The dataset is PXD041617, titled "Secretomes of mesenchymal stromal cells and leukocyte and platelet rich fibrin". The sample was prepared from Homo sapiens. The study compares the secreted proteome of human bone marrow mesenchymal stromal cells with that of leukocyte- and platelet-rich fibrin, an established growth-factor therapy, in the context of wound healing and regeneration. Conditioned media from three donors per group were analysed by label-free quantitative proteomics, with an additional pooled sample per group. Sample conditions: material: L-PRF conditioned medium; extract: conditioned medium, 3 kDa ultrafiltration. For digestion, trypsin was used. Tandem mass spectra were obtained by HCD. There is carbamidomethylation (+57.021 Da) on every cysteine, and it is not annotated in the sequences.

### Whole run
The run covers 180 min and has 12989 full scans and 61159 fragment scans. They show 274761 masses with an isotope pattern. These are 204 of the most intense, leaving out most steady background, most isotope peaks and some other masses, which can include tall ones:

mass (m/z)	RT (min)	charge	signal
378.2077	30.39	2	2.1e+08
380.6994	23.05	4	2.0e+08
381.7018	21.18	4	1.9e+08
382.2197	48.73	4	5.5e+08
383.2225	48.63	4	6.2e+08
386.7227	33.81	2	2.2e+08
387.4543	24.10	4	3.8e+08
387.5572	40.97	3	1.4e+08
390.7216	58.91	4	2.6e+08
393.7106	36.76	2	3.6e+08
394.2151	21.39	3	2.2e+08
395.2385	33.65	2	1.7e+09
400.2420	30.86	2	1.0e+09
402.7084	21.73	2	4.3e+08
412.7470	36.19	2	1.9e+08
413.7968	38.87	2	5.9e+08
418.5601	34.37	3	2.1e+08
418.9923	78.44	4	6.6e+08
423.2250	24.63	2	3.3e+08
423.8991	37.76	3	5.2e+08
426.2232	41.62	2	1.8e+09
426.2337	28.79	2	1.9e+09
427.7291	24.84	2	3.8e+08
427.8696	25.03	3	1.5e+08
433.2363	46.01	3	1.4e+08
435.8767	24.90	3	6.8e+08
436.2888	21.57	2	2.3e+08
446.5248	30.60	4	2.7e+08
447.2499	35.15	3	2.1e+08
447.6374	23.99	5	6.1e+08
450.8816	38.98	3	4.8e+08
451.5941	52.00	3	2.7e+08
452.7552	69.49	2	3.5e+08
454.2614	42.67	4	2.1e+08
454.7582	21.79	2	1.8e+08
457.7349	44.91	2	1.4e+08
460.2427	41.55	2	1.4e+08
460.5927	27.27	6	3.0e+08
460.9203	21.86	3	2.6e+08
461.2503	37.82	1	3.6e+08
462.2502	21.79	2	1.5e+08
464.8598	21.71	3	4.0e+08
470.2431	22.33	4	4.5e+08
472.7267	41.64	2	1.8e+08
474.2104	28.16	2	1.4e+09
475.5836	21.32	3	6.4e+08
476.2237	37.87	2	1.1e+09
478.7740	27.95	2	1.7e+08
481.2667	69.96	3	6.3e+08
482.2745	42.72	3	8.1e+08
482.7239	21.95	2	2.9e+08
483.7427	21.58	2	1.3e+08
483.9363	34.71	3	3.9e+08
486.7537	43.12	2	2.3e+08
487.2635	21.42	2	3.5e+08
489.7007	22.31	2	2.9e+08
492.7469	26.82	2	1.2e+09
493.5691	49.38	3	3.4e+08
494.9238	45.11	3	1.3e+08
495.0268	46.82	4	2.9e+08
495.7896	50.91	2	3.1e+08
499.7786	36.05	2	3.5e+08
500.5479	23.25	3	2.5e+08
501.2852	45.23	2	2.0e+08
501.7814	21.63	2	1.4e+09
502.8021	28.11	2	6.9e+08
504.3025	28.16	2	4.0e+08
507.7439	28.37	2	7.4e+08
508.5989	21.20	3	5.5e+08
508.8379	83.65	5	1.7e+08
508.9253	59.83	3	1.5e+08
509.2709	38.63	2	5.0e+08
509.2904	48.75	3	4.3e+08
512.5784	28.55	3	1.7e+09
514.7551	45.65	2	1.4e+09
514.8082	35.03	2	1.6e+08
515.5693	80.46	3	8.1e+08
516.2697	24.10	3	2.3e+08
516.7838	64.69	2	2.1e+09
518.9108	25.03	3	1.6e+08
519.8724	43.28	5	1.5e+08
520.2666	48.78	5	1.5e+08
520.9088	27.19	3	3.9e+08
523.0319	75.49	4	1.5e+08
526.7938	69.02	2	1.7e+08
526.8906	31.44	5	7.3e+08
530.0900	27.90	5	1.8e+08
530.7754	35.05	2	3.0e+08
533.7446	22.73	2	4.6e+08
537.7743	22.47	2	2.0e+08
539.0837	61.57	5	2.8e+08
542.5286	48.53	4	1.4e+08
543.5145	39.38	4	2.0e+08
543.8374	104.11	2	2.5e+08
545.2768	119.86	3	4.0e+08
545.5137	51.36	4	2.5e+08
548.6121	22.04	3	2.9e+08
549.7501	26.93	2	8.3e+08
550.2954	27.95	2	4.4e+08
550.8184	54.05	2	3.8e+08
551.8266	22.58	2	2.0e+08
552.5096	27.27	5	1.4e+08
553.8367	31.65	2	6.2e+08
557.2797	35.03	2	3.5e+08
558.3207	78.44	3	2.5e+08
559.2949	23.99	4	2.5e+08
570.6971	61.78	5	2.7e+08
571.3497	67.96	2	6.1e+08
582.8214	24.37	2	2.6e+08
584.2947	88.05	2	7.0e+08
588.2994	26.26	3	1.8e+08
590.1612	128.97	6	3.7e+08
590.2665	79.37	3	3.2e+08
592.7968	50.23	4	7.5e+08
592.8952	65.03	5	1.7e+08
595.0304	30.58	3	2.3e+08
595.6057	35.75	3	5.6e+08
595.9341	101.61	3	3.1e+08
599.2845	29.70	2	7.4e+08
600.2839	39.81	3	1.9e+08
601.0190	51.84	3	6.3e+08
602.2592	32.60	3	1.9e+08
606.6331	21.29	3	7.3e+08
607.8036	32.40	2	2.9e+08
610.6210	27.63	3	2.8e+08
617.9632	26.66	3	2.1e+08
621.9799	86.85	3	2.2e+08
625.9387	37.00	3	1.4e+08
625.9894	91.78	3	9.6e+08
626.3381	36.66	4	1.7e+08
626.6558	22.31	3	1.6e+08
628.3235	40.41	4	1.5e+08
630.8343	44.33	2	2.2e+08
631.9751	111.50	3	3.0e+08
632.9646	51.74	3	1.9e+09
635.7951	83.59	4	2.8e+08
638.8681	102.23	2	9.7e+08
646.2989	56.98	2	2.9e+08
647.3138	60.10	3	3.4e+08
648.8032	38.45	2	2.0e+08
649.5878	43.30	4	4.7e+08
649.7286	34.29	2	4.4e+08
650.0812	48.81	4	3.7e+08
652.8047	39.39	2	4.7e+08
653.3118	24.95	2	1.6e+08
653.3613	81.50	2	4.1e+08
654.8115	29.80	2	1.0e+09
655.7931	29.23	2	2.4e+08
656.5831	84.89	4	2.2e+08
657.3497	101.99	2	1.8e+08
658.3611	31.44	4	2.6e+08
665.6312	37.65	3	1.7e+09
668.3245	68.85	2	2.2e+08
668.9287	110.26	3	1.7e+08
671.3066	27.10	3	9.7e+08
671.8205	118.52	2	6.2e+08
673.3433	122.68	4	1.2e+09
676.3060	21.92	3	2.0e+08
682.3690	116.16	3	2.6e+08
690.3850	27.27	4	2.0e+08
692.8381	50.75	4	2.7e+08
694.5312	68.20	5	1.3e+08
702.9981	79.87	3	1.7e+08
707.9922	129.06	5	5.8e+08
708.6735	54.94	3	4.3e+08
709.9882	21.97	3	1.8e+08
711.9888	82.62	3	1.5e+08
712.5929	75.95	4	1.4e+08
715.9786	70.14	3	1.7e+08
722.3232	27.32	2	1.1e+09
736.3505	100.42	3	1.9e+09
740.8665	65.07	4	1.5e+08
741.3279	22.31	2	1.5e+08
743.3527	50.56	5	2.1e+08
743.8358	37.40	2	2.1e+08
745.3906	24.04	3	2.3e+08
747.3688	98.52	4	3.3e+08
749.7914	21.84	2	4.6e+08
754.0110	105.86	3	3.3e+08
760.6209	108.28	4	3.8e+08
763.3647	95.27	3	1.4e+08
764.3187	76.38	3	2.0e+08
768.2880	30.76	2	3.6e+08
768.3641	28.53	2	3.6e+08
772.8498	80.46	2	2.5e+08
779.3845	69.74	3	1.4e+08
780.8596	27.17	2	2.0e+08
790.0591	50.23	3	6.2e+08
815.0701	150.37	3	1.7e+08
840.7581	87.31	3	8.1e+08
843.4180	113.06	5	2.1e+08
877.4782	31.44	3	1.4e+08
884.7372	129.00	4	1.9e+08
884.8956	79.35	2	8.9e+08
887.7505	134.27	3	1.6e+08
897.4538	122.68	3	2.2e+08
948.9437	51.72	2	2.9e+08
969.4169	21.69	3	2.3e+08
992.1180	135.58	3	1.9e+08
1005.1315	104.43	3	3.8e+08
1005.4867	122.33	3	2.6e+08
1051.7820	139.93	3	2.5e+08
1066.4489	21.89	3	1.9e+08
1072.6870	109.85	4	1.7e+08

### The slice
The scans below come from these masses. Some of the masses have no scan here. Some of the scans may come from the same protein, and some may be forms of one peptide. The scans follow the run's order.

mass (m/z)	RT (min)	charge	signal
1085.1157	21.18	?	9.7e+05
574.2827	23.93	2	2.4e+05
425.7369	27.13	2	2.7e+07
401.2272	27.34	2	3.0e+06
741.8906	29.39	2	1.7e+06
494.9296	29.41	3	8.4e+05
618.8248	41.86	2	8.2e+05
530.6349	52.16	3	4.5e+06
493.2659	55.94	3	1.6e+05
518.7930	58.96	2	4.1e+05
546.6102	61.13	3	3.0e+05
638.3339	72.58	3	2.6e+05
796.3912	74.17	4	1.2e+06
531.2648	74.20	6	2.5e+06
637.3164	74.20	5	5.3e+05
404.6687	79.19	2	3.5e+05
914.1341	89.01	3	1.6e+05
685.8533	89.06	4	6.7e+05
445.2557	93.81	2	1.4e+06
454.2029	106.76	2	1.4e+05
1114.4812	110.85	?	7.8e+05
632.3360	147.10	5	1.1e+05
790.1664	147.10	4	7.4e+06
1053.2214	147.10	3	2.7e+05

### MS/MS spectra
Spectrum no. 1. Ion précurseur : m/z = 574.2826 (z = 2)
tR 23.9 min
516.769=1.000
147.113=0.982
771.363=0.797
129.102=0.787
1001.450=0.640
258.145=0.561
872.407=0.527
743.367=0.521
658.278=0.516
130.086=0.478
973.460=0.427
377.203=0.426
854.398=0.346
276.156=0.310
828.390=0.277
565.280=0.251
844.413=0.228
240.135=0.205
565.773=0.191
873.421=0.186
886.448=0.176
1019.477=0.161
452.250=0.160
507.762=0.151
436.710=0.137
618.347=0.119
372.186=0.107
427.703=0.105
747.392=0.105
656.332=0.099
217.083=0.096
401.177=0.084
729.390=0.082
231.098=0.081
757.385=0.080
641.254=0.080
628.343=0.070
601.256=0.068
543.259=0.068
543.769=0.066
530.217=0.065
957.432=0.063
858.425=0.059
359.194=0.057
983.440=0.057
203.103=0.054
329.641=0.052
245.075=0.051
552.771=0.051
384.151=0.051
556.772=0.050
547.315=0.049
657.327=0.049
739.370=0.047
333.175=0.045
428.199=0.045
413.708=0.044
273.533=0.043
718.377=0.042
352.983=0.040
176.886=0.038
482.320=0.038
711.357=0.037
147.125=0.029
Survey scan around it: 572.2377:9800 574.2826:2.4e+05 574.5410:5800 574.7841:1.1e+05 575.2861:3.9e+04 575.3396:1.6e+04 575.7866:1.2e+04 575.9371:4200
Best hit: DEREAGITEK
How sure: 0.99
Protein: Triosephosphate isomerase (TPI1, P60174)
Fragment ions:
* 516.769 = y9++
* 147.113 = y1
* 771.363 = b7
* 129.102 = y1-H2O
* 1001.450 = b9
* 258.145 = y2-H2O
* 872.407 = b8
* 743.367 = a7
* 658.278 = b6
* 130.086 = y1-NH3
* 973.460 = a9
* 377.203 = y3
* 854.398 = b8-H2O
* 276.156 = y2
* 565.280 = precursor-H2O++
* 844.413 = a8
* 565.773 = precursor-NH3++
* 886.448 = y8-NH3
* 452.250 = y8++
* 507.762 = y9-H2O++
* 436.710 = b8++
* 618.347 = y6
* 427.703 = b8-H2O++
* 747.392 = y7
* 217.083 = a2
* 401.177 = b3
* 729.390 = y7-H2O
* 231.098 = internal TE
* 641.254 = b6-NH3
* 601.256 = b5
* 530.217 = b4
* 359.194 = y3-H2O
* 983.440 = b9-H2O
* 203.103 = internal TE-CO
* 329.641 = b6++
* 245.075 = b2
* 384.151 = b3-NH3
* 547.315 = y5
* 428.199 = b8-NH3++

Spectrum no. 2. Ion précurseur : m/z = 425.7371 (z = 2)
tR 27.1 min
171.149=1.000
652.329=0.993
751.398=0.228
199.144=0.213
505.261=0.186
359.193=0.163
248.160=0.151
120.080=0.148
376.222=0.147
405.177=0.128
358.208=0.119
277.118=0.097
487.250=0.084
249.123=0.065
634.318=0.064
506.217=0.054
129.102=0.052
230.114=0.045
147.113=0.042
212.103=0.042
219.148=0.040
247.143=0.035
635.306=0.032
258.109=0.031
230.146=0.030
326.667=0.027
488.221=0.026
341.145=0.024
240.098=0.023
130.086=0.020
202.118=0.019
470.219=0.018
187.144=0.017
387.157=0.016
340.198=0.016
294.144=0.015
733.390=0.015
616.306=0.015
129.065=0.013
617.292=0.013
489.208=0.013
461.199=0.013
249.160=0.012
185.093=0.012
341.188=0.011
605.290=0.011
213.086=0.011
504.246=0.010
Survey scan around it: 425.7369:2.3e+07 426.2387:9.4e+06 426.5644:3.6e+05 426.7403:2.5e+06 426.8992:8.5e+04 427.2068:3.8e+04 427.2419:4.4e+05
Best hit: VVFEQTK
How sure: 0.99
Protein: Triosephosphate isomerase (TPI1, P60174)
Fragment ions:
* 171.149 = a2
* 652.329 = y5
* 751.398 = y6
* 199.144 = b2
* 505.261 = y4
* 359.193 = y3-NH3
* 248.160 = y2
* 120.080 = imm. F
* 376.222 = y3
* 405.177 = internal FEQ
* 358.208 = y3-H2O
* 277.118 = internal FE
* 487.250 = y4-H2O
* 249.123 = internal FE-CO
* 634.318 = y5-H2O
* 129.102 = y1-H2O
* 230.114 = internal QT
* 147.113 = y1
* 212.103 = internal QT-H2O
* 219.148 = internal VF-CO
* 247.143 = internal VF
* 635.306 = y5-NH3
* 258.109 = internal EQ
* 230.146 = y2-H2O
* 326.667 = y5++
* 240.098 = internal EQ-H2O
* 130.086 = y1-NH3
* 202.118 = internal QT-CO
* 733.390 = y6-H2O
* 504.246 = internal VFEQ

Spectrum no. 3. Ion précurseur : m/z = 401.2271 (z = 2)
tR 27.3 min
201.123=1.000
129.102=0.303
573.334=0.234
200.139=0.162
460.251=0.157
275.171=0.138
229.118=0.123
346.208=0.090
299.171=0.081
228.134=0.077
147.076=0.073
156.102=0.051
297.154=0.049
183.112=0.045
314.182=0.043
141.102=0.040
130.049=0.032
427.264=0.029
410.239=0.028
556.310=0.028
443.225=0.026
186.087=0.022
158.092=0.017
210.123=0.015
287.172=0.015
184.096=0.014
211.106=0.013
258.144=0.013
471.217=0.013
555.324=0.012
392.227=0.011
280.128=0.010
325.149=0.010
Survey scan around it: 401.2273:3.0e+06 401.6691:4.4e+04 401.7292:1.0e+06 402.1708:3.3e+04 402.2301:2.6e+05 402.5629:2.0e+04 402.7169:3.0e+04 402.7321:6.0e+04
Best hit: DIINAKQ
How sure: 0.99
Protein: Triosephosphate isomerase (TPI1, P60174)
Fragment ions:
* 201.123 = a2
* 573.334 = y5
* 200.139 = internal AK
* 460.251 = y4
* 275.171 = y2
* 229.118 = b2
* 346.208 = y3
* 299.171 = internal INA
* 228.134 = internal IN
* 147.076 = y1
* 314.182 = internal NAK
* 130.049 = y1-NH3
* 427.264 = internal INAK
* 556.310 = y5-NH3
* 443.225 = y4-NH3
* 186.087 = internal NA
* 158.092 = internal NA-CO
* 287.172 = y5++
* 211.106 = b2-H2O
* 258.144 = y2-NH3

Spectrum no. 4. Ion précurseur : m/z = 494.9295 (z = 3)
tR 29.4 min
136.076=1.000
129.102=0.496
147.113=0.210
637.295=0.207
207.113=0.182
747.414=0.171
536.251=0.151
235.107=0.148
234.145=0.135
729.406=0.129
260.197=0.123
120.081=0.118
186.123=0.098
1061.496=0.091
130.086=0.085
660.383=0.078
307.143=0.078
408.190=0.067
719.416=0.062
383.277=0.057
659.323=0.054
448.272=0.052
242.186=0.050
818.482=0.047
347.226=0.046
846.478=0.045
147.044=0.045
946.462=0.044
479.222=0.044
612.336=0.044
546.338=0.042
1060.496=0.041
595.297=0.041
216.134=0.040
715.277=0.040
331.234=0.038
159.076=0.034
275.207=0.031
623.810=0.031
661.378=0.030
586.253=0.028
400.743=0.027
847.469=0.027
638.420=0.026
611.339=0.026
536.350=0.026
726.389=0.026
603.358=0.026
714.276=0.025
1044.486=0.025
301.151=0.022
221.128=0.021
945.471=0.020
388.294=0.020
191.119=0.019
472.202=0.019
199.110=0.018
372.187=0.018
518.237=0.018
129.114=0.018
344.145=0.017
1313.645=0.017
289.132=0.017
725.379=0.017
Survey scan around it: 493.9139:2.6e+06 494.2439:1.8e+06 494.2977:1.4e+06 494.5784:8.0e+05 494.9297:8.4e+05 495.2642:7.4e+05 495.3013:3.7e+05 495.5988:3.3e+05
Best hit: RIIYGGSVTGATCK
How sure: 0.99
Protein: Triosephosphate isomerase (TPI1, P60174)
Fragment ions:
* 136.076 = imm. Y
* 129.102 = y1-H2O
* 147.113 = y1
* 637.295 = y6
* 747.414 = b7
* 536.251 = y5
* 729.406 = b7-H2O
* 130.086 = y1-NH3
* 660.383 = b6
* 307.143 = y2
* 408.190 = y3
* 719.416 = a7
* 383.277 = b3
* 818.482 = a8
* 846.478 = b8
* 479.222 = y4
* 546.338 = b4
* 159.076 = internal TG
* 603.358 = b5
* 301.151 = internal GGSV
* 518.237 = y5-H2O
* 129.114 = a1
* 289.132 = y2-H2O

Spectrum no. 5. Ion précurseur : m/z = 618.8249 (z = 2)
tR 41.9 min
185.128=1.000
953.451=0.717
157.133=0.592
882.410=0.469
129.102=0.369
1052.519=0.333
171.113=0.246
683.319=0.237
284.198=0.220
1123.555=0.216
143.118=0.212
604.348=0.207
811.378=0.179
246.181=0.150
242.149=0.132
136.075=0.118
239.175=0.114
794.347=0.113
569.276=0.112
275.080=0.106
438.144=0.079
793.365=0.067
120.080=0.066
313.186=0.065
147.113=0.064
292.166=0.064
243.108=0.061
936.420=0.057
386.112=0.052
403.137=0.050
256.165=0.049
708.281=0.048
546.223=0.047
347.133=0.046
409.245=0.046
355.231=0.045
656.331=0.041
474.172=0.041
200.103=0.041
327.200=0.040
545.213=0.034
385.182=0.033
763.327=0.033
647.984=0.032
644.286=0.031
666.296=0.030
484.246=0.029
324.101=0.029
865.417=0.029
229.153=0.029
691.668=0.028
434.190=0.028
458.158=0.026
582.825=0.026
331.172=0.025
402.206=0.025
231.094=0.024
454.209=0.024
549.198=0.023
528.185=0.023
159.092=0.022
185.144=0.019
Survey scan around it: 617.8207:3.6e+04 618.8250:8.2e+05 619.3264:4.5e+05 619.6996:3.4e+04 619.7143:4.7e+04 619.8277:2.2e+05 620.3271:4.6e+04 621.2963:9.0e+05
Best hit: IAVAAQNCYKV
How sure: 0.99
Protein: Triosephosphate isomerase (TPI1, P60174)
Fragment ions:
* 185.128 = b2
* 953.451 = y8
* 157.133 = a2
* 882.410 = y7
* 1052.519 = y9
* 171.113 = internal AV
* 683.319 = y5
* 284.198 = b3
* 1123.555 = y10
* 143.118 = internal AV-CO
* 811.378 = y6
* 246.181 = y2
* 242.149 = internal AVA
* 136.075 = imm. Y
* 794.347 = y6-NH3
* 569.276 = y4
* 275.080 = internal NC
* 438.144 = internal NCY
* 313.186 = internal AVAA
* 292.166 = internal YK
* 243.108 = internal QN
* 936.420 = y8-NH3
* 403.137 = internal QNC
* 409.245 = y3
* 355.231 = b4
* 200.103 = internal AQ
* 385.182 = internal AAQN
* 666.296 = y5-NH3
* 324.101 = internal CY
* 229.153 = y2-NH3

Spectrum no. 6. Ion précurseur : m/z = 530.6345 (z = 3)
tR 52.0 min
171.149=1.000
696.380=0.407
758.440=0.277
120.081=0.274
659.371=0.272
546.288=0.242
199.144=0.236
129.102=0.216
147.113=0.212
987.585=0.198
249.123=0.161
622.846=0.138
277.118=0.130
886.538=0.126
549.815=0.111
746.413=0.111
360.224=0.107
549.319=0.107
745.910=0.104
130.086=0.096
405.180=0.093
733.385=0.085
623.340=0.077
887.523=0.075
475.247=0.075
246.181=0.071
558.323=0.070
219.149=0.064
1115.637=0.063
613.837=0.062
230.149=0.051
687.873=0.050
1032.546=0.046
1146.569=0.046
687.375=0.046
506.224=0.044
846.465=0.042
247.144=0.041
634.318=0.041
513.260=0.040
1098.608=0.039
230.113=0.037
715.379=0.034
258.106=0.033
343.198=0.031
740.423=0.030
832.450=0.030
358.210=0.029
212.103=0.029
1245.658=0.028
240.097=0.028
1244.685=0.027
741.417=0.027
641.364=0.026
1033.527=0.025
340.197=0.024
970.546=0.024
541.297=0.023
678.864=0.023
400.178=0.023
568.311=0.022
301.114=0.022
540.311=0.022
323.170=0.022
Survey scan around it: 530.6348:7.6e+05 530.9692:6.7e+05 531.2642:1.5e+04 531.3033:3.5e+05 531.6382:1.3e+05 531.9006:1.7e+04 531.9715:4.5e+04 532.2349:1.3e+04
Against scan 2, this peptide measures about 739.42 Da heavier. The peaks in common include that scan's b2 and y1. Shifted by that mass, divided by the ion's charge: that scan's y2 to 987.585 (y9 here), y4 to 1244.685 (y11 here), y5++ to 696.380 (y12++ here).
Best hit: VVFEQTKVIADNVK
How sure: 0.99
Protein: Triosephosphate isomerase (TPI1, P60174)
Fragment ions:
* 171.149 = a2
* 696.380 = y12++
* 758.440 = y7
* 120.081 = imm. F
* 659.371 = y6
* 546.288 = y5
* 199.144 = b2
* 129.102 = y1-H2O
* 147.113 = y1
* 987.585 = y9
* 249.123 = internal FE-CO
* 622.846 = y11++
* 277.118 = internal FE
* 886.538 = y8
* 549.815 = b10-NH3++
* 746.413 = y13++ M+1
* 360.224 = y3
* 549.319 = b10-H2O++
* 745.910 = y13++
* 130.086 = y1-NH3
* 246.181 = y2
* 558.323 = b10++
* 219.149 = internal VF-CO
* 1115.637 = b10
* 613.837 = y11-H2O++
* 230.149 = internal TK
* 687.873 = y12-NH3++
* 687.375 = y12-H2O++
* 506.224 = internal FEQT
* 247.144 = internal VF
* 1098.608 = b10-NH3
* 230.113 = internal QT
* 258.106 = internal EQ
* 343.198 = y3-NH3
* 740.423 = y7-H2O
* 832.450 = b7
* 358.210 = internal QTK
* 212.103 = internal QT-H2O
* 240.097 = internal EQ-H2O
* 1244.685 = y11
* 741.417 = y7-NH3
* 641.364 = y6-H2O
* 340.197 = internal QTK-H2O
* 970.546 = y9-NH3
* 301.114 = internal ADN

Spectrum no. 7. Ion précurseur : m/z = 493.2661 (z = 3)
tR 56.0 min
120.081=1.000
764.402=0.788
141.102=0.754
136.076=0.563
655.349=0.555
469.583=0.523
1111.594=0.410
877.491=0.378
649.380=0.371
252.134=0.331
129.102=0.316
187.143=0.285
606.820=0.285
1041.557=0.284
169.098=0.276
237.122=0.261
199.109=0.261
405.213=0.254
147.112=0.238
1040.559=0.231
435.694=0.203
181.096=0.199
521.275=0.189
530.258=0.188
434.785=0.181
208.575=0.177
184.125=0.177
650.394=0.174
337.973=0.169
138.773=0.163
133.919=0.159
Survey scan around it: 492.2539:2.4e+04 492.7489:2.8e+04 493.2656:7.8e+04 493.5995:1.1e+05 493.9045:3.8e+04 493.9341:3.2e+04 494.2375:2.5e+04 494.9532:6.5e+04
Best hit: APPTAYIDFARQK
How sure: 0.99
Protein: Triosephosphate isomerase (TPI1, P60174)
Fragment ions:
* 120.081 = imm. F
* 764.402 = y6
* 141.102 = a2
* 136.076 = imm. Y
* 655.349 = y11++
* 1111.594 = y9
* 877.491 = y7
* 649.380 = y5
* 129.102 = y1-H2O
* 606.820 = y10++
* 1041.557 = y8 M+1
* 169.098 = b2
* 199.109 = internal PT
* 147.112 = y1
* 1040.559 = y8
* 181.096 = internal PT-H2O
* 530.258 = internal PPTAY

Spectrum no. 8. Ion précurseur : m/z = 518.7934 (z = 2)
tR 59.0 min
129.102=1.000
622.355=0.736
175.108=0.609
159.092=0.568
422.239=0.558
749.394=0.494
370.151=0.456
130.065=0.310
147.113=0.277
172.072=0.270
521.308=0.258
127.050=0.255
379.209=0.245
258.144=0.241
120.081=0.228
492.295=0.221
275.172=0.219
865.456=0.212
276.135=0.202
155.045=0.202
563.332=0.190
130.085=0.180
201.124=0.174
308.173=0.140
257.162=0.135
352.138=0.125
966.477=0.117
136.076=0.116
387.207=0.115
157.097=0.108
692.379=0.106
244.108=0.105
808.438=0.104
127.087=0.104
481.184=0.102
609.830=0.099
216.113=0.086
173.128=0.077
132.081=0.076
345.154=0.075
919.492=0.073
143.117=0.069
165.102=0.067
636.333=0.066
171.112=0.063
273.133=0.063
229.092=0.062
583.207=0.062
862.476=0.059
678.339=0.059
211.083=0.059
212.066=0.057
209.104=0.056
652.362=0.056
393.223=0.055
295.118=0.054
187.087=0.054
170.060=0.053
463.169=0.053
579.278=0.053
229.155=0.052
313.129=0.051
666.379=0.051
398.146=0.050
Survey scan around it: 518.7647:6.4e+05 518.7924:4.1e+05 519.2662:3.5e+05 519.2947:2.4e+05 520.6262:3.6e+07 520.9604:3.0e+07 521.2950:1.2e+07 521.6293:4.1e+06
Best hit: VAHALAEGLGV
How sure: 0.99
Protein: Triosephosphate isomerase (TPI1, P60174)
Fragment ions:
* 175.108 = y2
* 749.394 = b8
* 379.209 = b4
* 492.295 = b5
* 563.332 = b6
* 308.173 = b3
* 157.097 = y2-H2O
* 692.379 = b7
* 919.492 = b10
* 143.117 = a2
* 171.112 = b2
* 862.476 = b9
* 393.223 = internal AHAL

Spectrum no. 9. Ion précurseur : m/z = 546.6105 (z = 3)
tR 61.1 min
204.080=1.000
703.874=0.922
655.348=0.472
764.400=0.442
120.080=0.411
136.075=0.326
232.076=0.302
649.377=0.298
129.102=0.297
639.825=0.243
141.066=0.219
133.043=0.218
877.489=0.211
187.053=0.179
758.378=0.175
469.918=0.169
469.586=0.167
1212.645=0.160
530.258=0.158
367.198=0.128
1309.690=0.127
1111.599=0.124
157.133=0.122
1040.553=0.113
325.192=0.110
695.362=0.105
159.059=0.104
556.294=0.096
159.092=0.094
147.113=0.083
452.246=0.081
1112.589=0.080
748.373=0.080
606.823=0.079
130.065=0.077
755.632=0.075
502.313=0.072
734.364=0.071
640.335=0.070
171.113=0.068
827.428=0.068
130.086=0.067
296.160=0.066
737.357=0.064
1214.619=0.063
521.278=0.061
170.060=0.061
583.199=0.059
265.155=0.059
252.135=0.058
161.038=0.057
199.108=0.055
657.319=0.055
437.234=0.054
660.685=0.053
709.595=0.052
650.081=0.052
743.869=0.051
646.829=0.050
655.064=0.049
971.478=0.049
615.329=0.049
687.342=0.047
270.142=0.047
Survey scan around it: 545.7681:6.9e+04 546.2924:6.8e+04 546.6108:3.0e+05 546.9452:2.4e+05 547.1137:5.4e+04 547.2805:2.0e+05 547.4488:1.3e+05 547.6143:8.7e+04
Relative to scan 7, the neutral mass is about 160.03 Da heavier. Recurring here: that scan's y1, y5, y6, y7, y8, y9, y10++ and y11++.
Best hit: CAPPTAYIDFARQK
How sure: 0.99
Protein: Triosephosphate isomerase (TPI1, P60174)
Fragment ions:
* 204.080 = a2
* 703.874 = y12++
* 655.348 = y11++
* 764.400 = y6
* 120.080 = imm. F
* 136.075 = imm. Y
* 232.076 = b2
* 649.377 = y5
* 129.102 = y1-H2O
* 133.043 = a1
* 877.489 = y7
* 469.918 = y12+++ M+1
* 469.586 = y12+++
* 1212.645 = y10
* 530.258 = internal PPTAY
* 367.198 = internal APPT
* 1309.690 = y11
* 1111.599 = y9
* 1040.553 = y8
* 325.192 = y5++
* 695.362 = y12-NH3++
* 556.294 = y9++
* 147.113 = y1
* 606.823 = y10++
* 502.313 = y4
* 171.113 = internal PT-CO
* 130.086 = y1-NH3
* 296.160 = internal PPT
* 737.357 = b13-H2O++
* 252.135 = internal PTA-H2O
* 199.108 = internal PT
* 437.234 = y11+++
* 646.829 = y11-NH3++
* 270.142 = internal PTA

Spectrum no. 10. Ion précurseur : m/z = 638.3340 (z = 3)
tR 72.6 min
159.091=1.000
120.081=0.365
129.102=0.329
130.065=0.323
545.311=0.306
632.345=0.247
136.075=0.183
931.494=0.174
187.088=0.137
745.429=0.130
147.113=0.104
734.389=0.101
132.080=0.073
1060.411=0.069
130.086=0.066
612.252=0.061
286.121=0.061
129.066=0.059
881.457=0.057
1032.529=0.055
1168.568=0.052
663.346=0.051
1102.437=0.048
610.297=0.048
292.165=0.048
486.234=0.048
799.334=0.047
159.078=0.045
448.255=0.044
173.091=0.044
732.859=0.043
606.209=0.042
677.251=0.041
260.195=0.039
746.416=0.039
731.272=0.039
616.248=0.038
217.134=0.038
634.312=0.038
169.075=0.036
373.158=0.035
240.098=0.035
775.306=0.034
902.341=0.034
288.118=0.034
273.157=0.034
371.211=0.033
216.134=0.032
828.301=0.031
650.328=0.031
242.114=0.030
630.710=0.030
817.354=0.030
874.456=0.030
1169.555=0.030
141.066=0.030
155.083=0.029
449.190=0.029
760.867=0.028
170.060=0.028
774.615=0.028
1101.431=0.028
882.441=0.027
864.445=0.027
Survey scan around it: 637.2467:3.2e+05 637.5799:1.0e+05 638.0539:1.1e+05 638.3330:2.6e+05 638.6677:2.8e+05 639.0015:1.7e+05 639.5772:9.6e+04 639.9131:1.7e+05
Best hit: YKVTNGAFTGEISPGMIK
How sure: 0.99
Protein: Triosephosphate isomerase (TPI1, P60174)
Fragment ions:
* 120.081 = imm. F
* 129.102 = y1-H2O
* 545.311 = y5
* 632.345 = y6
* 136.075 = imm. Y
* 931.494 = y9
* 745.429 = y7
* 147.113 = y1
* 734.389 = b7
* 130.086 = y1-NH3
* 286.121 = internal PGM
* 881.457 = b8
* 1032.529 = y10
* 1168.568 = b11
* 663.346 = b6
* 292.165 = b2
* 448.255 = y4
* 260.195 = y2
* 288.118 = internal TGE
* 273.157 = y5++
* 242.114 = internal SPG
* 874.456 = y8

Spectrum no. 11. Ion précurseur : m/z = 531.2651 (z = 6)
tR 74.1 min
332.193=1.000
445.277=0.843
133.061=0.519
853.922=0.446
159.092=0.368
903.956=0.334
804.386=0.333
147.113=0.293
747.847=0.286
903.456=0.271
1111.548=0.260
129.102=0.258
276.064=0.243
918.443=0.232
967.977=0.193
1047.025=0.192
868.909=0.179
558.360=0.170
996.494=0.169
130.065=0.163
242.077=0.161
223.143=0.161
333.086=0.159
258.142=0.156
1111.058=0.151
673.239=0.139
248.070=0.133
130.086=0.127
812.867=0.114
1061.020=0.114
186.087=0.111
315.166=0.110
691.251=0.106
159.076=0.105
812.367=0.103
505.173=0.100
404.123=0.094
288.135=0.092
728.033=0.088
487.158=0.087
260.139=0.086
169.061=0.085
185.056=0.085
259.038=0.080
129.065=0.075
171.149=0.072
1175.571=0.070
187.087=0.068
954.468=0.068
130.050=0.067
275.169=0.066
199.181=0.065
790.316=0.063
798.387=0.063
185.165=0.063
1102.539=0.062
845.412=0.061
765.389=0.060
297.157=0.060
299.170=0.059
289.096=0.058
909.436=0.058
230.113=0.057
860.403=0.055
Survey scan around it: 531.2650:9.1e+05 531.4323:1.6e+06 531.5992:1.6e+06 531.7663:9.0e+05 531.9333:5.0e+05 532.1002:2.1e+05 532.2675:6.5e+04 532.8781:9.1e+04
Best hit: DCGATWVVLGHSERRHVFGESDELIGQK
How sure: 0.90
Protein: Triosephosphate isomerase (TPI1, P60174)
Fragment ions:
* 332.193 = y3
* 445.277 = y4
* 159.092 = imm. W
* 147.113 = y1
* 129.102 = y1-H2O
* 276.064 = b2
* 558.360 = y5
* 223.143 = y4++
* 333.086 = b3
* 258.142 = y2-NH3
* 673.239 = b6-H2O
* 248.070 = a2
* 130.086 = y1-NH3
* 186.087 = internal GQ
* 315.166 = y3-NH3
* 691.251 = b6
* 505.173 = b5
* 404.123 = b4
* 288.135 = internal TW
* 487.158 = b5-H2O
* 260.139 = internal TW-CO
* 129.065 = internal GA
* 275.169 = y2
* 790.316 = b7
* 765.389 = y20+++
* 299.170 = internal IGQ
* 289.096 = internal CGA
* 230.113 = internal GAT

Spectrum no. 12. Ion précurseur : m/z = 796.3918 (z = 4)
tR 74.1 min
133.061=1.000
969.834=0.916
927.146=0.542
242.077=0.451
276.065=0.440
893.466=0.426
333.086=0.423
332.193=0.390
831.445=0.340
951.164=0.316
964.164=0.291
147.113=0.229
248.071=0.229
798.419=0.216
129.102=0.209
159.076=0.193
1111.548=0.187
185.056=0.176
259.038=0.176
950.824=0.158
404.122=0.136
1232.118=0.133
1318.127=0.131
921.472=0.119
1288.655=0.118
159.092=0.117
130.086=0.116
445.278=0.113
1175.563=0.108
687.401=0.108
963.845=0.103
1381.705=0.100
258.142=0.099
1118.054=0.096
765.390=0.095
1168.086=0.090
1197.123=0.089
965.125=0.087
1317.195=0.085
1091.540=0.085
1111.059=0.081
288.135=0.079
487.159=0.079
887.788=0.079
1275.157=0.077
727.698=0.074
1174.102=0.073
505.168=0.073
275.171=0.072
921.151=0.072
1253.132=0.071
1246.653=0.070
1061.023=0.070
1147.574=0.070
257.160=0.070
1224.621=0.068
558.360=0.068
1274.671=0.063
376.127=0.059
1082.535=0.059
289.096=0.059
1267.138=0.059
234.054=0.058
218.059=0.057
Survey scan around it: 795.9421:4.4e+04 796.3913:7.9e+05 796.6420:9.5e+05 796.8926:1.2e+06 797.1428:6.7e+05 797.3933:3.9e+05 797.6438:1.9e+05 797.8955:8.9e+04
Same neutral mass as scan 11, at another charge and at about the same time. Shared peaks include scan 11's b4, b5, y1, y2, y3, y4, y5 and y20+++.
Best hit: DCGATWVVLGHSERRHVFGESDELIGQK
How sure: 0.99
Protein: Triosephosphate isomerase (TPI1, P60174)
Fragment ions:
* 969.834 = y26+++
* 927.146 = y24+++
* 276.065 = b2
* 893.466 = y23+++
* 333.086 = b3
* 332.193 = y3
* 831.445 = y22+++
* 951.164 = y25+++ M+1
* 147.113 = y1
* 248.071 = a2
* 798.419 = y21+++
* 129.102 = y1-H2O
* 950.824 = y25+++
* 404.122 = b4
* 159.092 = imm. W
* 130.086 = y1-NH3
* 445.278 = y4
* 687.401 = y6
* 1381.705 = y24-NH3++
* 258.142 = y2-NH3
* 765.390 = y20+++
* 1197.123 = y21++
* 288.135 = internal TW
* 487.159 = b5-H2O
* 727.698 = y19+++
* 505.168 = b5
* 275.171 = y2
* 1246.653 = y22++
* 1147.574 = y20++
* 257.160 = y2-H2O
* 558.360 = y5
* 376.127 = a4
* 1082.535 = y19-NH3++
* 289.096 = internal CGA
* 218.059 = internal CG

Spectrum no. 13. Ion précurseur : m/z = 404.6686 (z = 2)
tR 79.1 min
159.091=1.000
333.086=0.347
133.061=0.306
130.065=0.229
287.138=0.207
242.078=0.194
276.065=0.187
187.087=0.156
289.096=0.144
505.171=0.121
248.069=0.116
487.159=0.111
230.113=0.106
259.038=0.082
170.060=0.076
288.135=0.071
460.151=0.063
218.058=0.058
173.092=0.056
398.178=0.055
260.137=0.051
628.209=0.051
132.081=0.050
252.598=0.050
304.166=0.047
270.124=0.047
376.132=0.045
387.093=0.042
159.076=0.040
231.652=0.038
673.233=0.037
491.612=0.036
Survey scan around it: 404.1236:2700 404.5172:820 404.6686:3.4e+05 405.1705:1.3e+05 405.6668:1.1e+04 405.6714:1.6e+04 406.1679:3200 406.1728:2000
Against scan 12, this peptide measures about 2374.22 Da lighter. Recurring here: that scan's b2, b3 and b5.
Best hit: DCGATWV
How sure: 0.75
Protein: Triosephosphate isomerase (TPI1, P60174), if the peptide is right
Fragment ions:
* 159.091 = imm. W
* 333.086 = b3
* 276.065 = b2
* 289.096 = internal CGA
* 505.171 = b5
* 248.069 = a2
* 487.159 = b5-H2O
* 230.113 = internal GAT
* 288.135 = internal TW
* 218.058 = internal CG
* 173.092 = internal AT
* 260.137 = internal TW-CO
* 304.166 = y2
* 270.124 = internal TW-H2O
* 673.233 = b6-H2O

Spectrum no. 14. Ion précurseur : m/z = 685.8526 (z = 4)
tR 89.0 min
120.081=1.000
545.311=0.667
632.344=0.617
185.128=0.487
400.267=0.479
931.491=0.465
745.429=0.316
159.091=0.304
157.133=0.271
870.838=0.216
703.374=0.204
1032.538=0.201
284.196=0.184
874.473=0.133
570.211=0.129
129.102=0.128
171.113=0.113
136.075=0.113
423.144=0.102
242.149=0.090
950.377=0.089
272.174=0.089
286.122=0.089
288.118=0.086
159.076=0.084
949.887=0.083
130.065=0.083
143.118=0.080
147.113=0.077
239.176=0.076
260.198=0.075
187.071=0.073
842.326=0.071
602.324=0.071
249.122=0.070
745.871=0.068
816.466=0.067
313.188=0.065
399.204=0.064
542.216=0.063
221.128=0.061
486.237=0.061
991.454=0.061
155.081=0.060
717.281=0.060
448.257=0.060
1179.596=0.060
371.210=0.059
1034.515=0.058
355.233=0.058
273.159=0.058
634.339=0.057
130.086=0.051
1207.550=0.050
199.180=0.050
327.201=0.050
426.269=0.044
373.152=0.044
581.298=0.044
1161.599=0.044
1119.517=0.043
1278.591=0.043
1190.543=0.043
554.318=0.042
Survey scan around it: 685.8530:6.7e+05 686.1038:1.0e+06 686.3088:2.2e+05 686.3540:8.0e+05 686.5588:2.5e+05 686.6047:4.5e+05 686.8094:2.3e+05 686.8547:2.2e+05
Against scan 10, this peptide measures about 827.40 Da heavier. The peaks in common include that scan's y4, y5, y5++, y6, y7, y8, y9 and y10.
Best hit: IAVAAQNCYKVTNGAFTGEISPGMIK
How sure: 0.99
Protein: Triosephosphate isomerase (TPI1, P60174)
Fragment ions:
* 120.081 = imm. F
* 545.311 = y5
* 632.344 = y6
* 185.128 = b2
* 931.491 = y9
* 745.429 = y7
* 157.133 = a2
* 1032.538 = y10
* 284.196 = b3
* 874.473 = y8
* 129.102 = y1-H2O
* 171.113 = internal AV
* 136.075 = imm. Y
* 242.149 = internal AVA
* 286.122 = internal PGM
* 288.118 = internal TGE
* 159.076 = internal TG
* 143.118 = internal AV-CO
* 147.113 = y1
* 260.198 = y2
* 187.071 = internal GE
* 249.122 = internal FT
* 745.871 = b14++
* 313.188 = internal AVAA
* 399.204 = internal PGMI
* 221.128 = internal FT-CO
* 991.454 = b9
* 155.081 = internal PG
* 448.257 = y4
* 1179.596 = y11
* 355.233 = b4
* 273.159 = y5++
* 130.086 = y1-NH3
* 426.269 = b5
* 373.152 = internal SPGM
* 581.298 = y11-H2O++
* 1161.599 = y11-H2O

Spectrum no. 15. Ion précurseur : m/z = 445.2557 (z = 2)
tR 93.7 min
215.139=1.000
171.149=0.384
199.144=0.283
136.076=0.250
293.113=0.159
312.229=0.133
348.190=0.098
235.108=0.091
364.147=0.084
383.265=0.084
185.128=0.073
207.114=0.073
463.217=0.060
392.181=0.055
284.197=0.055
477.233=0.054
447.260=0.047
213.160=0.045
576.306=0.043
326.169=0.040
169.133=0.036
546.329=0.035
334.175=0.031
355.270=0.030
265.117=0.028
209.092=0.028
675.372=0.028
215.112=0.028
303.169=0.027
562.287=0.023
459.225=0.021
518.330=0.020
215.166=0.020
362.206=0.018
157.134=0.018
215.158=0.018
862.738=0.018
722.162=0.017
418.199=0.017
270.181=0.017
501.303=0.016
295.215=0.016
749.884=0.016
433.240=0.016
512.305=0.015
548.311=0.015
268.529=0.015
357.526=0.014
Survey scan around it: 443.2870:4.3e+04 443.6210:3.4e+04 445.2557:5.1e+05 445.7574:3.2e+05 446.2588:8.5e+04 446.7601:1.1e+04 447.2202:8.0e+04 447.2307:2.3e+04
Best hit: VVLAYEPV
How sure: 0.95
Protein: Triosephosphate isomerase (TPI1, P60174)
Fragment ions:
* 215.139 = y2
* 171.149 = a2
* 199.144 = b2
* 136.076 = imm. Y
* 293.113 = internal YE
* 312.229 = b3
* 348.190 = internal LAY
* 235.108 = internal AY
* 383.265 = b4
* 185.128 = internal LA
* 207.114 = internal AY-CO
* 284.197 = internal VLA
* 477.233 = internal LAYE
* 447.260 = internal VLAY
* 213.160 = internal VL
* 326.169 = y3-H2O
* 546.329 = b5
* 355.270 = a4
* 265.117 = internal YE-CO
* 675.372 = b6
* 157.134 = internal LA-CO

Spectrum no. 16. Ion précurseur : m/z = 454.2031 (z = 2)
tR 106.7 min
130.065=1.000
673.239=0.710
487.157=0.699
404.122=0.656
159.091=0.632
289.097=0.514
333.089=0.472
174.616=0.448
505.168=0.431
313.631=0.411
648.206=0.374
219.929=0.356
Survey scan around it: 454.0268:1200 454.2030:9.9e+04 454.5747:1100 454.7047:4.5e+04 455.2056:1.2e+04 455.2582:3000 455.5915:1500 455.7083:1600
Best hit: DCGATWVV
How sure: 0.45
Protein: Triosephosphate isomerase (TPI1, P60174), if the peptide is right
Fragment ions:
* 673.239 = b6-H2O
* 487.157 = b5-H2O
* 404.122 = b4
* 159.091 = imm. W
* 289.097 = internal CGA
* 333.089 = b3
* 505.168 = b5

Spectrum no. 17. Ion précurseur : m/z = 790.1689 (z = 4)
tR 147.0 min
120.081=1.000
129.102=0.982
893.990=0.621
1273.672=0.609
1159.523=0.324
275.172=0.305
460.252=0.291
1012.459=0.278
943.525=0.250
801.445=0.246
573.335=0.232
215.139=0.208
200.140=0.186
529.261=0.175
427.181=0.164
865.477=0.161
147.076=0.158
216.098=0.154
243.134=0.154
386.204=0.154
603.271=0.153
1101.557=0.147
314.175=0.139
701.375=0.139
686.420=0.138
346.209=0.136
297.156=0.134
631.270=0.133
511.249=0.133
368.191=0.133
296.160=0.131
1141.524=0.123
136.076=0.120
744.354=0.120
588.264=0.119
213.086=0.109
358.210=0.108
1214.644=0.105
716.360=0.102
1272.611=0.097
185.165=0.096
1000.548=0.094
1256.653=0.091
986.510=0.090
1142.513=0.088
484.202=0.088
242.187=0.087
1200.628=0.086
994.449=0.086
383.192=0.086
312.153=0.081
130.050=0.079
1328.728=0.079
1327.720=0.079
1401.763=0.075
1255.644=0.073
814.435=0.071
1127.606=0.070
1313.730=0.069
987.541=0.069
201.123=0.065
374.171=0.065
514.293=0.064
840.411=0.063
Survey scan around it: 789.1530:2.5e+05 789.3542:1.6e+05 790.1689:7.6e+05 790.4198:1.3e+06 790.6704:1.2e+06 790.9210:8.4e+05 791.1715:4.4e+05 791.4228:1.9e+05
Relative to scan 3, this peptide measures about 2356.21 Da heavier. The peaks in common include scan 3's y1, y2, y3, y4 and y5.
Best hit: ELASQPDVDGFLVGGASLKPEFVDIINAKQ
How sure: 0.99
Protein: Triosephosphate isomerase (TPI1, P60174)
Fragment ions:
* 120.081 = imm. F
* 893.990 = y17++
* 1273.672 = y11
* 1159.523 = b11
* 275.172 = y2
* 460.252 = y4
* 1012.459 = b10
* 943.525 = y18++
* 801.445 = y7
* 573.335 = y5
* 215.139 = a2
* 200.140 = internal AK
* 529.261 = b5
* 427.181 = internal PDVD
* 865.477 = y16++
* 147.076 = y1
* 216.098 = internal SQ
* 243.134 = b2
* 314.175 = b3
* 686.420 = y6
* 346.209 = y3
* 631.270 = internal PDVDGF
* 511.249 = b5-H2O
* 296.160 = b3-H2O
* 1141.524 = b11-H2O
* 588.264 = internal PEFVD
* 213.086 = internal PD
* 1272.611 = b12
* 1256.653 = y11-NH3
* 1142.513 = b11-NH3
* 484.202 = internal PDVDG
* 242.187 = internal LK
* 994.449 = b10-H2O
* 383.192 = b4-H2O
* 312.153 = internal PDV
* 130.050 = y1-NH3
* 1401.763 = y12
* 201.123 = internal SL
* 374.171 = internal PEF
* 840.411 = b8

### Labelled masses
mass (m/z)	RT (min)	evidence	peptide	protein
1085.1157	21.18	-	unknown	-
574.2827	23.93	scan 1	DEREAGITEK	TPI1
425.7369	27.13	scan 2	VVFEQTK	TPI1
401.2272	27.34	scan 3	DIINAKQ	TPI1
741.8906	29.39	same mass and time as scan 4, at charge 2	RIIYGGSVTGATCK	TPI1
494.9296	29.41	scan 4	RIIYGGSVTGATCK	TPI1
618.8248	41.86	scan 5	IAVAAQNCYKV	TPI1
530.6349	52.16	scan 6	VVFEQTKVIADNVK	TPI1
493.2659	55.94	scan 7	APPTAYIDFARQK	TPI1
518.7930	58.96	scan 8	VAHALAEGLGV	TPI1
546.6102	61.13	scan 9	CAPPTAYIDFARQK	TPI1
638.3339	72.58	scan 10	YKVTNGAFTGEISPGMIK	TPI1
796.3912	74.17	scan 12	DCGATWVVLGHSERRHVFGESDELIGQK	TPI1
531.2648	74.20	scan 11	DCGATWVVLGHSERRHVFGESDELIGQK	TPI1
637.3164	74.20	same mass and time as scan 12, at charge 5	DCGATWVVLGHSERRHVFGESDELIGQK	TPI1
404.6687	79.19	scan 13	DCGATWV (uncertain)	TPI1, if the peptide is right
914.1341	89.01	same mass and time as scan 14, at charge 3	IAVAAQNCYKVTNGAFTGEISPGMIK	TPI1
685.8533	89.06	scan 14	IAVAAQNCYKVTNGAFTGEISPGMIK	TPI1
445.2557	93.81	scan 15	VVLAYEPV	TPI1
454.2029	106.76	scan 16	DCGATWVV (only a guess)	TPI1, if the peptide is right
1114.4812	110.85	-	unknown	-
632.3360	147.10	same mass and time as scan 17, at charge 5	ELASQPDVDGFLVGGASLKPEFVDIINAKQ	TPI1
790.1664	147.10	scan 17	ELASQPDVDGFLVGGASLKPEFVDIINAKQ	TPI1
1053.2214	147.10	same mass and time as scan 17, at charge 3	ELASQPDVDGFLVGGASLKPEFVDIINAKQ	TPI1

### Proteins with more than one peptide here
- Scans 1, 2, 3, 4, 5, 6, 7, 8, 9, 10, 11, 12, 14, 15 and 17: 14 peptides of Triosephosphate isomerase (TPI1, P60174). These scans cover residues 42-55, 60-124, 133-156, 161-168 and 206-249 of its 249 residues. Scans 13 and 16 may belong here too.